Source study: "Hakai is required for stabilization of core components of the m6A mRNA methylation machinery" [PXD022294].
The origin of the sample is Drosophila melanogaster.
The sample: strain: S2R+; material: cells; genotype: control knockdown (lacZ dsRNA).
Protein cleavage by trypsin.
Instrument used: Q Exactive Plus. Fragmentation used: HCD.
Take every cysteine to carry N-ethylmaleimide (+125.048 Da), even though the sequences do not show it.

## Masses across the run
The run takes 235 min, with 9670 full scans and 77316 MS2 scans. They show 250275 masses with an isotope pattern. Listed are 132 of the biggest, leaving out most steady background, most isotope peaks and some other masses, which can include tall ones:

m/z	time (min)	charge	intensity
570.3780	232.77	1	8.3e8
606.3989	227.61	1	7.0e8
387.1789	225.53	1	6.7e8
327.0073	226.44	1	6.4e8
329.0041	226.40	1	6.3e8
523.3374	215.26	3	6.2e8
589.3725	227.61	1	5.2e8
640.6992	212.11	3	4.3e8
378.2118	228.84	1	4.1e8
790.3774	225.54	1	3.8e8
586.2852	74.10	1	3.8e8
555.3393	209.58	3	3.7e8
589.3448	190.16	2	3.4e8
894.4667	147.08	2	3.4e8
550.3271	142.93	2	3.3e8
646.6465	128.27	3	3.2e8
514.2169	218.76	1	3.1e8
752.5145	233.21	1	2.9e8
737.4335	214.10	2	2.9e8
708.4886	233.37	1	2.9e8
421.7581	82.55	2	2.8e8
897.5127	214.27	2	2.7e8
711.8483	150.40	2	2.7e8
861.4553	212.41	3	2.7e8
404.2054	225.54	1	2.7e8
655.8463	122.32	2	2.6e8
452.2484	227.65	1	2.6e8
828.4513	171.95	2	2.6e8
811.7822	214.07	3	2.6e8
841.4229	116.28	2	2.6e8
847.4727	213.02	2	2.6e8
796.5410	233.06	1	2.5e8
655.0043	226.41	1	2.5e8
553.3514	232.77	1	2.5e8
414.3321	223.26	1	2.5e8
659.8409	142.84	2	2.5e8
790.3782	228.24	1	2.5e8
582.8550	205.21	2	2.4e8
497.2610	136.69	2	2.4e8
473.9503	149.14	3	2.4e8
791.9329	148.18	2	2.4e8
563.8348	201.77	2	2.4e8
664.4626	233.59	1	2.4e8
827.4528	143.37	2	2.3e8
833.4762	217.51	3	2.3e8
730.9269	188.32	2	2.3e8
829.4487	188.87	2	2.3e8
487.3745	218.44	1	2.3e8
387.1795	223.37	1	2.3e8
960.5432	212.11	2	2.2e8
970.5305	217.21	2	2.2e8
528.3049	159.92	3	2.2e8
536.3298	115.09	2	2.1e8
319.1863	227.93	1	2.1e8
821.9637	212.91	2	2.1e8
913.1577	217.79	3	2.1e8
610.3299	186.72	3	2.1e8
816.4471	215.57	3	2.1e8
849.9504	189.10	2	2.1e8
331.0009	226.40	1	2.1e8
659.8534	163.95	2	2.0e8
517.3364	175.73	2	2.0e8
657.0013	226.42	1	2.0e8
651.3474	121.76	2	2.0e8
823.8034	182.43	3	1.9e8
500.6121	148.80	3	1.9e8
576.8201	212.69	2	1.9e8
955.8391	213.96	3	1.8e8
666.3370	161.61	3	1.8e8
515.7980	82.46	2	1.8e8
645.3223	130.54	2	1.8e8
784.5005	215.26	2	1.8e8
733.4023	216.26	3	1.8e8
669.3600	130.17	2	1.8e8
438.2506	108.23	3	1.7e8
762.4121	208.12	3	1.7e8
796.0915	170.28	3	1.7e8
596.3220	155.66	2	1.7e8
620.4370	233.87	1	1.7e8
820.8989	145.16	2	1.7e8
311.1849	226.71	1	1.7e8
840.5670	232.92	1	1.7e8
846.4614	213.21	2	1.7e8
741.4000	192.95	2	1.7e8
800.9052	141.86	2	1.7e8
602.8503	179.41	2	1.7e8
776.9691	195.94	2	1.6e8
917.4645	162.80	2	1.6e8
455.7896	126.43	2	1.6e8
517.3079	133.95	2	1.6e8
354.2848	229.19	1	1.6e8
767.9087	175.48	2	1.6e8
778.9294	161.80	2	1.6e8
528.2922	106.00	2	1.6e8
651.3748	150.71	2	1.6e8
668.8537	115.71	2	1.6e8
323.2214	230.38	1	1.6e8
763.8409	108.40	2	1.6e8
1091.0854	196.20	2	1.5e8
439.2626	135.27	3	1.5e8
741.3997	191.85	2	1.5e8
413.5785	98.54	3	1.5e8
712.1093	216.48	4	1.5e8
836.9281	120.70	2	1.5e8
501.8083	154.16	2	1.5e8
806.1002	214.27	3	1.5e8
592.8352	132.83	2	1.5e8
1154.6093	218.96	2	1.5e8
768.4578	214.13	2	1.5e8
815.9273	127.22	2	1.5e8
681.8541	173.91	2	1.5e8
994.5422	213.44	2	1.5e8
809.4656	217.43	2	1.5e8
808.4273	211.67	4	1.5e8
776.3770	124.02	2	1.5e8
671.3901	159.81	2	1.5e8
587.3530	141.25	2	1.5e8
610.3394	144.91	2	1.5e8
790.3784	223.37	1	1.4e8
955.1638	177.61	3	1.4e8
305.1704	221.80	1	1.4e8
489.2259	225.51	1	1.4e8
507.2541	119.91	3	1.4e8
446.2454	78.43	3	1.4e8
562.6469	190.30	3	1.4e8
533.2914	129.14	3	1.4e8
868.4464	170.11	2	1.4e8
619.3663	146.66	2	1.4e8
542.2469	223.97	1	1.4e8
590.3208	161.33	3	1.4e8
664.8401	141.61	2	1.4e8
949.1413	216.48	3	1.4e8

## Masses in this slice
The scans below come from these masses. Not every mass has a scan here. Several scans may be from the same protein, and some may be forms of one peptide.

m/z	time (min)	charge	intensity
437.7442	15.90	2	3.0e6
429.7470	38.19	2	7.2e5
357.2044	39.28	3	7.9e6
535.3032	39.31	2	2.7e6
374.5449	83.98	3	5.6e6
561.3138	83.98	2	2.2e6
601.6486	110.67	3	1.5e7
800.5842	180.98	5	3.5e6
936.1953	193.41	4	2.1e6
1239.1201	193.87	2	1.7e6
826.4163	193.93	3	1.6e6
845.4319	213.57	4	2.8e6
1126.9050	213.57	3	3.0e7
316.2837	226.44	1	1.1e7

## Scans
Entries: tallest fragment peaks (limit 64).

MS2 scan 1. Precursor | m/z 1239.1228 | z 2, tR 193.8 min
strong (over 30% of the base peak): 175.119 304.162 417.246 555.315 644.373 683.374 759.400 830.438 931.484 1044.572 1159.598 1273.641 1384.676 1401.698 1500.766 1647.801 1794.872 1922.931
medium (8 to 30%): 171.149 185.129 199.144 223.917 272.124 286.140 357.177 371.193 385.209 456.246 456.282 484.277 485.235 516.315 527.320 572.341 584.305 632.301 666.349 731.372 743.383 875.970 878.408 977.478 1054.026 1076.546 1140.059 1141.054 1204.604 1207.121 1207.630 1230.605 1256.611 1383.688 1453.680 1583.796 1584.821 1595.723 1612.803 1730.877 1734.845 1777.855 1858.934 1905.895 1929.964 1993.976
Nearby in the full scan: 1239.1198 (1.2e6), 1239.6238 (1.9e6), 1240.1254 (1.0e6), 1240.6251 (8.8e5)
Leading candidate: VVGDLAQFM(+15.99)VQNDLTADQVLER
Estimated probability: 99%
Protein: Pyruvate carboxylase (Pcb, Q0E9E2)
Identified fragments: 1401.70 is y12; 1273.64 is y11; 417.25 is y3; 830.44 is b8; 1794.87 is y15; 1500.77 is y13; 931.48 is y8; 1647.80 is b15; 644.37 is y5; 175.12 is y1; 759.40 is y6; 1044.57 is y9; 1159.60 is y10; 304.16 is y2; 1922.93 is y16; 1384.68 is y12-17; 683.37 is b7; 555.32 is b6; 516.32 is y4; 456.25 is internal DQVL; 1730.88 is y15-64; 977.48 is b9; 1993.98 is y17; 371.19 is b4; 1583.80 is y14-64; 1076.55 is b10; 385.21 is internal VGDL; 357.18 is internal GDLA; 1207.63 is p-64^2+ isotope; 456.28 is a5; 1905.90 is y16-17; 1204.60 is b11; 1230.61 is p-17^2+; 484.28 is b5; 272.12 is internal VGD; 286.14 is internal GDL; 1383.69 is y12-18; 666.35 is b7-17; 199.14 is b2; 527.32 is a6; 1054.03 is y18^2+; 1777.86 is y15-17; 1858.93 is y16-64; 171.15 is a2; 1256.61 is y11-17; 1929.96 is y17-64; 1207.12 is p-64^2+; 185.13 is internal LA; 1140.06 is y20^2+

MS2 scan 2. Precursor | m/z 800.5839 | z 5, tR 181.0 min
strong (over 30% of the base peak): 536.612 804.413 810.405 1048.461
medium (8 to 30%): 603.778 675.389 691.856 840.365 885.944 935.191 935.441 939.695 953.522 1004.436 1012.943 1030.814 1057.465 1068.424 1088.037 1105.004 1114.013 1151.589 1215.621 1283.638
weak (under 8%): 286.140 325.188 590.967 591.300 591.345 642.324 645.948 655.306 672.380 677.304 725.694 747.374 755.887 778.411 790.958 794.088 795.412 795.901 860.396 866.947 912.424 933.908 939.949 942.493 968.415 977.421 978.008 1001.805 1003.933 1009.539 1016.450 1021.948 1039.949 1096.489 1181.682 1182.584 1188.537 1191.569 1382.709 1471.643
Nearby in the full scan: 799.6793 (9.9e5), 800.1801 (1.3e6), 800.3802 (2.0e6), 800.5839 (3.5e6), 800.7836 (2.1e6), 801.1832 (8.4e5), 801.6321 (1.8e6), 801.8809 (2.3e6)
Leading candidate: ELQESHTCVTNRDVM(+15.99)SAALYPQVTNDFLNFREK at M+2
Estimated probability: 90%
Protein: Pyruvate carboxylase (Pcb, Q0E9E2)
Identified fragments: 804.41 is y13^2+; 1048.46 is b18-18^2+; 536.61 is y13^3+; 1105.00 is b19-18^2+; 1057.47 is b18^2+; 885.94 is y14^2+; 1114.01 is b19^2+; 1283.64 is y10; 1012.94 is b17-18^2+; 691.86 is y11^2+; 953.52 is y7; 591.30 is y14^3+ isotope; 642.32 is y10^2+; 795.90 is y13-17^2+; 977.42 is b16-18^2+; 325.19 is internal PQV; 1021.95 is b17^2+; 755.89 is y12^2+; 942.49 is y15^2+; 933.91 is b15-18^2+; 795.41 is y13-18^2+; 860.40 is b14-18^2+; 590.97 is y14^3+; 1382.71 is y11; 1182.58 is y9; 655.31 is internal PQVTND; 978.01 is y16^2+; 747.37 is y12-17^2+

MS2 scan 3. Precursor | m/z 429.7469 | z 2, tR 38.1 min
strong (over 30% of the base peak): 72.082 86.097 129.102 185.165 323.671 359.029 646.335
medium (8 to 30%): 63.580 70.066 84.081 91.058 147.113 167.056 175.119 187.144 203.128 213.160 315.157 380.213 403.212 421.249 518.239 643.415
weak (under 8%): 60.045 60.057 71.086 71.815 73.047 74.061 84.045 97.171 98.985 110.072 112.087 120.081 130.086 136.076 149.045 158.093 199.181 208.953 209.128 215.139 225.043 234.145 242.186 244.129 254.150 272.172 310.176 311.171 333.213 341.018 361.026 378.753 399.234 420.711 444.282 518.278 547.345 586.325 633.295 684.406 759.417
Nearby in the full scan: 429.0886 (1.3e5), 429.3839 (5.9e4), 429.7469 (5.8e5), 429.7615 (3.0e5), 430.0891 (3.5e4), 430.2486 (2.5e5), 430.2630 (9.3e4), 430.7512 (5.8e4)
Leading candidate: VLKDMPR
Estimated probability: 99%
Protein: Pyruvate carboxylase (Pcb, Q0E9E2)
Identified fragments: 185.17 is a2; 86.10 is Imm-L/I; 646.34 is y5; 72.08 is Imm-V; 323.67 is y5^2+; 518.24 is y4; 380.21 is y6^2+; 403.21 is y3; 84.08 is Imm-K-17; 315.16 is y5-17^2+; 213.16 is b2; 175.12 is y1; 70.07 is Imm-P; 759.42 is y6; 242.19 is internal LK; 272.17 is y2; 158.09 is y1-17; 244.13 is internal KD; 112.09 is Imm-R-17

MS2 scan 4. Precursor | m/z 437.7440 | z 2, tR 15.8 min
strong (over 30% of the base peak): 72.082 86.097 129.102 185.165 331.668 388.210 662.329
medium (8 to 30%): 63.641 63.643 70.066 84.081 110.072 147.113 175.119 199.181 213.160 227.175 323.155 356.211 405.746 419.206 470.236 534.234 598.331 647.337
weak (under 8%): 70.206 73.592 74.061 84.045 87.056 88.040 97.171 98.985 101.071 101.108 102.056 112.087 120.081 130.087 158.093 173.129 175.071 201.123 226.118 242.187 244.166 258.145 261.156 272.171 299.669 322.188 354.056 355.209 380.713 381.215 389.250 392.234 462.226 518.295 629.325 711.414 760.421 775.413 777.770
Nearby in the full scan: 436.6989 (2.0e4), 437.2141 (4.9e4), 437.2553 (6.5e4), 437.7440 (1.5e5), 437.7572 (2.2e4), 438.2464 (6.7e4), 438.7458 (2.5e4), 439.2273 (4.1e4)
Compared with scan 3, the neutral mass is about 15.99 Da heavier. Recurring here: that scan's b2, y1 and y2. Moved by the same mass, divided by the ion's charge: that scan's y3 to 419.21, y4 to 534.23, y5 to 662.33, y5^2+ to 331.67, y6 to 775.41.
Leading candidate: VLKDM(+15.99)PR
Estimated probability: 99%
Protein: Pyruvate carboxylase (Pcb, Q0E9E2)
Identified fragments: 86.10 is Imm-L/I; 185.17 is a2; 72.08 is Imm-V; 662.33 is y5; 331.67 is y5^2+; 388.21 is y6^2+; 534.23 is y4; 598.33 is y5-64; 84.08 is Imm-K-17; 175.12 is y1; 323.16 is y5-17^2+; 213.16 is b2; 405.75 is p-64^2+; 419.21 is y3; 356.21 is y6-64^2+; 70.07 is Imm-P; 470.24 is y4-64; 299.67 is y5-64^2+; 775.41 is y6; 88.04 is Imm-D; 355.21 is y3-64; 272.17 is y2; 112.09 is Imm-R-17; 101.11 is Imm-K; 242.19 is internal LK; 158.09 is y1-17; 711.41 is y6-64

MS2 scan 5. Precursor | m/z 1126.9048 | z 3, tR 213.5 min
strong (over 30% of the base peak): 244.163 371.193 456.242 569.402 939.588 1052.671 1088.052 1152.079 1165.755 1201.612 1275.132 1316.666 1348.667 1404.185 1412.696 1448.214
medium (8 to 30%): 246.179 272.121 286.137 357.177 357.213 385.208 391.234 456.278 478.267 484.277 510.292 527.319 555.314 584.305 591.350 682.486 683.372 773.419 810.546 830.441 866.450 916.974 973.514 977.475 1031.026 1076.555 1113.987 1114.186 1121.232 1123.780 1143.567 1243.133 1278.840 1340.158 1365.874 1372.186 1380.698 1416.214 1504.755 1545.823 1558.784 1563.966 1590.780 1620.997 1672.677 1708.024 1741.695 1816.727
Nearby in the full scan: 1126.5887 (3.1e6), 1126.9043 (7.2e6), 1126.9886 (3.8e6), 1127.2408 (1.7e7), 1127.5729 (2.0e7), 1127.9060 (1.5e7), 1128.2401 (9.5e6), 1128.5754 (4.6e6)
Against scan 1, the neutral mass is about 901.46 Da heavier. Recurring here: that scan's b4, b5, b6, b7, b8, b9 and b10. Shifted by that mass, divided by the ion's charge: scan 1's y5 to 1545.82 (y13 here), y18^2+ to 1504.76 (y26^2+ here), y20^2+ to 1590.78 (y28^2+ here).
Leading candidate: VVGDLAQFM(+15.99)VQNDLTADQVLERAEELSFPK
Estimated probability: 99%
Protein: Pyruvate carboxylase (Pcb, Q0E9E2)
Identified fragments: 1348.67 is y23^2+; 1275.13 is y22^2+; 1448.21 is y25^2+; 1201.61 is y21^2+; 1152.08 is y20^2+; 1412.70 is y24^2+; 244.16 is y2; 1088.05 is y19^2+; 371.19 is b4; 1316.67 is y23-64^2+; 1404.19 is y24-17^2+; 385.21 is internal VGDL; 555.31 is b6; 1590.78 is y28^2+; 1143.57 is y20-17^2+; 1243.13 is y22-64^2+; 1416.21 is y25-64^2+; 683.37 is b7; 973.51 is y17^2+; 484.28 is b5; 357.18 is internal GDLA; 1380.70 is y24-64^2+; 1545.82 is y13; 478.27 is y4; 830.44 is b8; 391.23 is y3; 916.97 is y16^2+; 1121.23 is p-17^3+; 1076.56 is b10; 1504.76 is y26^2+; 1031.03 is y18^2+; 773.42 is y13^2+; 591.35 is y5; 527.32 is a6; 977.48 is b9; 866.45 is y15^2+; 1558.78 is y28-64^2+; 1340.16 is y23-17^2+

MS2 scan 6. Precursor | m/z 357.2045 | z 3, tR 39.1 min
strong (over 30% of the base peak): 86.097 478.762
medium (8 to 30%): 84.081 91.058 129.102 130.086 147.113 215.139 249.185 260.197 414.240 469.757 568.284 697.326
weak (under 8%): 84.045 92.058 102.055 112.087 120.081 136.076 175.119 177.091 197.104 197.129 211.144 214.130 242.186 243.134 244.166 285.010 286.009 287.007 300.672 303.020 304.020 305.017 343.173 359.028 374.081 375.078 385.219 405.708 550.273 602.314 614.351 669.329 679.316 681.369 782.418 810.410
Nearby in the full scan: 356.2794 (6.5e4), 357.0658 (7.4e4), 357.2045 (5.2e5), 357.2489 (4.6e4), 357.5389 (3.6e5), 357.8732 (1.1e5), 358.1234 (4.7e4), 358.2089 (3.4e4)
Leading candidate: IEGRPGAELK
Estimated probability: 99%
Protein: Pyruvate carboxylase (Pcb, Q0E9E2)
Identified fragments: 86.10 is Imm-L/I; 478.76 is y9^2+; 414.24 is y8^2+; 147.11 is y1; 129.10 is y1-18; 260.20 is y2; 84.08 is Imm-K-17; 215.14 is a2; 130.09 is y1-17; 469.76 is y9-18^2+; 810.41 is b8; 102.06 is Imm-E; 243.13 is b2; 681.37 is b7; 782.42 is a8; 614.35 is y6; 343.17 is internal EGR; 84.05 is Imm-E-18; 242.19 is y2-18; 214.13 is internal GR; 112.09 is Imm-R-17; 405.71 is b8^2+

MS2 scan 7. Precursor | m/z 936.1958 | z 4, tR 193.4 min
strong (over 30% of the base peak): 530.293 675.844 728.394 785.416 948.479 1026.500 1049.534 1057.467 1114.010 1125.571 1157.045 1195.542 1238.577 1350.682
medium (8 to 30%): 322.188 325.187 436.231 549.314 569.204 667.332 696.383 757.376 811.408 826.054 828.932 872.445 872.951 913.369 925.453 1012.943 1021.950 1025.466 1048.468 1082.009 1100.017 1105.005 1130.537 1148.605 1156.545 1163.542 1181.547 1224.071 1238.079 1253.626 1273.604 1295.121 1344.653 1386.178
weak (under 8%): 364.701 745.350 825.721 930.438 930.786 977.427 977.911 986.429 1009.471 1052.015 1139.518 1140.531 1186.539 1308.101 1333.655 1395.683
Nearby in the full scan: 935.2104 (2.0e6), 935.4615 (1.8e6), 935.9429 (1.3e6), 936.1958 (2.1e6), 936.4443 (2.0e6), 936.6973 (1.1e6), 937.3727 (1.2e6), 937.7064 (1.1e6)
Leading candidate: ELQESHTCVTNRDVM(+15.99)SAALYPQVTNDFLNFR at M+2
Estimated probability: 85%
Protein: Pyruvate carboxylase (Pcb, Q0E9E2)
Identified fragments: 1114.01 is b19^2+; 1057.47 is b18^2+; 1026.50 is y8; 1195.54 is b20^2+; 675.84 is y11^2+; 1350.68 is y11; 1125.57 is y9; 925.45 is y7; 696.38 is y5; 1021.95 is b17^2+; 811.41 is y6; 667.33 is y11-17^2+; 325.19 is internal PQV; 1105.01 is b19-18^2+; 1253.63 is y10; 436.23 is y3; 1048.47 is b18-18^2+; 757.38 is y12^2+; 1012.94 is b17-18^2+; 549.31 is y4; 322.19 is y2; 1333.66 is y11-17; 1186.54 is b20-18^2+; 986.43 is b16^2+; 1009.47 is y8-17; 1308.10 is b22^2+; 977.43 is b16-18^2+; 977.91 is b16-17^2+

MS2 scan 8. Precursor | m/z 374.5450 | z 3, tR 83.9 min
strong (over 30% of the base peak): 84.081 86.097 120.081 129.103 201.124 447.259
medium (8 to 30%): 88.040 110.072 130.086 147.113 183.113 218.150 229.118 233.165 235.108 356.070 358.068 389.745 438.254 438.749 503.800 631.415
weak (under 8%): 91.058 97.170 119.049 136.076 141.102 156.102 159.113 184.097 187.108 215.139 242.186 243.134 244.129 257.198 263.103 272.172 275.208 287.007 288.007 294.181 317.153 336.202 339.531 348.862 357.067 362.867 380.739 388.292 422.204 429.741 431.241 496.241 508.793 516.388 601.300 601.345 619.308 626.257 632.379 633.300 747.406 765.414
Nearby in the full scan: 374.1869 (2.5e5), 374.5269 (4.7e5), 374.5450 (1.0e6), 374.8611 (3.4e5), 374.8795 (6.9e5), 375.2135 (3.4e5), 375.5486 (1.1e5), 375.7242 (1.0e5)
Leading candidate: DLDFDKLKK
Estimated probability: 99%
Protein: Pyruvate carboxylase (Pcb, Q0E9E2)
Identified fragments: 201.12 is a2; 447.26 is y7^2+; 86.10 is Imm-L/I; 120.08 is Imm-F; 129.10 is y1-18; 84.08 is Imm-K-17; 147.11 is y1; 235.11 is internal DF-28; 88.04 is a1; 389.75 is y6^2+; 438.25 is y7-18^2+; 130.09 is y1-17; 229.12 is b2; 631.42 is y5; 438.75 is y7-17^2+; 503.80 is y8^2+; 263.10 is internal DF; 380.74 is y6-18^2+; 244.13 is internal DK; 275.21 is y2; 388.29 is y3; 516.39 is y4; 336.20 is y8^3+; 257.20 is y2-18; 242.19 is internal KL

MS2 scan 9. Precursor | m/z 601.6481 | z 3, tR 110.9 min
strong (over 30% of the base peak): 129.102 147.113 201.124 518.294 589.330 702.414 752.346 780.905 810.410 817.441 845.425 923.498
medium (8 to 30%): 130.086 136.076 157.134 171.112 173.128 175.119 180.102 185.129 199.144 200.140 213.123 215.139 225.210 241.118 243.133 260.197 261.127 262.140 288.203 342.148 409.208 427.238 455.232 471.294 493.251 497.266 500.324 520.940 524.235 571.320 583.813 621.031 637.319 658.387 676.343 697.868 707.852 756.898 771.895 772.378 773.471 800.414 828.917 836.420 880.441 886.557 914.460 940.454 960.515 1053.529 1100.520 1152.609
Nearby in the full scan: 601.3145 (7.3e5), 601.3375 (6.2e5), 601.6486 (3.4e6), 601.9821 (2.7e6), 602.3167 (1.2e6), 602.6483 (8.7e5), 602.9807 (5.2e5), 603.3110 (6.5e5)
Compared with scan 6, the neutral mass is about 733.33 Da heavier. The peaks in common include scan 6's b2, b8 and y1. Shifted by that mass, divided by the ion's charge: scan 6's y8^2+ to 780.91 (y14^2+ here), y9^2+ to 845.43 (y15^2+ here).
Leading candidate: IEGRPGAELKDLDFDK
Estimated probability: 99%
Protein: Pyruvate carboxylase (Pcb, Q0E9E2)
Identified fragments: 129.10 is y1-18; 845.43 is y15^2+; 810.41 is b8; 752.35 is y6; 147.11 is y1; 780.91 is y14^2+; 923.50 is b9; 497.27 is y8^2+; 215.14 is a2; 130.09 is y1-17; 243.13 is b2; 880.44 is y7; 637.32 is y5; 697.87 is b13^2+; 409.21 is y3; 583.81 is b11^2+; 836.42 is y15-18^2+; 828.92 is b15^2+; 262.14 is y2; 520.94 is y14^3+; 524.24 is y4; 771.90 is y14-18^2+
Apparently also in the isolation window: AKGTLEAENADLATELR, charge 3, m/z 601.31; its peaks: 175.12 is y1; 200.14 is b2; 288.20 is y2; 471.29 is b5; 518.29 is y4; 589.33 is y5; 702.41 is y6; 800.41 is b8; 817.44 is y7; 914.46 is b9; 1100.52 is b11

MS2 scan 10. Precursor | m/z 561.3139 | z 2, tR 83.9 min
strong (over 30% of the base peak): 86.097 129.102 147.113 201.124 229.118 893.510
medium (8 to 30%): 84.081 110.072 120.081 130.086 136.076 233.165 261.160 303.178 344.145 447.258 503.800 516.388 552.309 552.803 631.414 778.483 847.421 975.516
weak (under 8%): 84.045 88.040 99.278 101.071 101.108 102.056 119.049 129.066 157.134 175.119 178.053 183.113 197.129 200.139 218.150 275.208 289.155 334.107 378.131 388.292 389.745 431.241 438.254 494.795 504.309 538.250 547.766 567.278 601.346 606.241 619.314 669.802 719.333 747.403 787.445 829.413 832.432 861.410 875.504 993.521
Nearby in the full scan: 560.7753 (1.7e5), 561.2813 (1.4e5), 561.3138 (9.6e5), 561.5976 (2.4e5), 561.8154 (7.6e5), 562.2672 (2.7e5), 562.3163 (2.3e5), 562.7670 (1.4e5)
The same neutral mass as scan 8, at another charge and at about the same time. Recurring here: that scan's y1, y2, y3, y4, y5, y6^2+, y7^2+ and y8^2+.
Leading candidate: DLDFDKLKK
Estimated probability: 99%
Protein: Pyruvate carboxylase (Pcb, Q0E9E2)
Identified fragments: 201.12 is a2; 129.10 is y1-18; 893.51 is y7; 147.11 is y1; 86.10 is Imm-L/I; 229.12 is b2; 503.80 is y8^2+; 552.31 is p-18^2+; 84.08 is Imm-K-17; 447.26 is y7^2+; 778.48 is y6; 130.09 is y1-17; 344.15 is b3; 120.08 is Imm-F; 552.80 is p-17^2+; 847.42 is b7; 631.41 is y5; 516.39 is y4; 975.52 is b8; 438.25 is y7-18^2+; 389.75 is y6^2+; 875.50 is y7-18; 88.04 is a1; 275.21 is y2; 606.24 is b5; 388.29 is y3; 101.11 is Imm-K; 378.13 is internal DFD; 494.80 is y8-18^2+; 829.41 is b7-18

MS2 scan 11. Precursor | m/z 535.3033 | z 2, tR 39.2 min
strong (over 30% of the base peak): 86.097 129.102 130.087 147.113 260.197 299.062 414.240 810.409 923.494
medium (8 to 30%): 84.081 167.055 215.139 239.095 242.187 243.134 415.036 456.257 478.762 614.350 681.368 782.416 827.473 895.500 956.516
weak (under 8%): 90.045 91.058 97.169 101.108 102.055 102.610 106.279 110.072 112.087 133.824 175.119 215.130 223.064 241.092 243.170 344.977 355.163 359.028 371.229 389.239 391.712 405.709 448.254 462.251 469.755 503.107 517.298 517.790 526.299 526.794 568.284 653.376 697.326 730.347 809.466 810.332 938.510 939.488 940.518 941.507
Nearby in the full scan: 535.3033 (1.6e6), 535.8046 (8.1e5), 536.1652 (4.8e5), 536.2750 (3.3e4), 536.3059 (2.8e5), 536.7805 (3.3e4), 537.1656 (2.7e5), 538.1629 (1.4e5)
Same neutral mass as scan 6, in a different charge state and at about the same time. Recurring here: that scan's b7, b8, b8^2+, y1, y2, y6, y8^2+ and y9^2+.
Leading candidate: IEGRPGAELK
Estimated probability: 99%
Protein: Pyruvate carboxylase (Pcb, Q0E9E2)
Identified fragments: 810.41 is b8; 86.10 is Imm-L/I; 260.20 is y2; 147.11 is y1; 129.10 is y1-18; 414.24 is y8^2+; 923.49 is b9; 130.09 is y1-17; 215.14 is a2; 84.08 is Imm-K-17; 827.47 is y8; 956.52 is y9; 243.13 is b2; 478.76 is y9^2+; 456.26 is b4; 681.37 is b7; 614.35 is y6; 242.19 is y2-18; 782.42 is a8; 895.50 is a9; 405.71 is b8^2+; 526.30 is p-18^2+; 526.79 is p-17^2+; 462.25 is b9^2+; 809.47 is y8-18; 101.11 is Imm-K; 102.06 is Imm-E; 938.51 is y9-18; 517.30 is y5; 939.49 is y9-17; 243.17 is y2-17; 389.24 is y3; 469.76 is y9-18^2+; 653.38 is a7; 355.16 is internal PGAE; 371.23 is y3-18; 112.09 is Imm-R-17

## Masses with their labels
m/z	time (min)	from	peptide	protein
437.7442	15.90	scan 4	VLKDM(+15.99)PR	Pcb
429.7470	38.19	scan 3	VLKDMPR	Pcb
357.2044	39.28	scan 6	IEGRPGAELK	Pcb
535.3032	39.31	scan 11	IEGRPGAELK	Pcb
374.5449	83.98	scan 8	DLDFDKLKK	Pcb
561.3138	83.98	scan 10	DLDFDKLKK	Pcb
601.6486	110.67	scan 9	IEGRPGAELKDLDFDK	Pcb
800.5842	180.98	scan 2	ELQESHTCVTNRDVM(+15.99)SAALYPQVTNDFLNFREK at M+2	Pcb
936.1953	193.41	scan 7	ELQESHTCVTNRDVM(+15.99)SAALYPQVTNDFLNFR at M+2	Pcb
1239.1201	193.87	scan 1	VVGDLAQFM(+15.99)VQNDLTADQVLER	Pcb
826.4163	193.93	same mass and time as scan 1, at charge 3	VVGDLAQFM(+15.99)VQNDLTADQVLER	Pcb
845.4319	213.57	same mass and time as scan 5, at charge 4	VVGDLAQFM(+15.99)VQNDLTADQVLERAEELSFPK	Pcb
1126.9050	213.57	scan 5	VVGDLAQFM(+15.99)VQNDLTADQVLERAEELSFPK	Pcb
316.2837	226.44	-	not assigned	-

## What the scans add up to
- Scans 1, 2, 3, 4, 5, 6, 7, 8, 9, 10 and 11: 8 peptides of Pyruvate carboxylase (Pcb, Q0E9E2). These scans cover residues 932-961 and 986-1044 of its 1197 residues.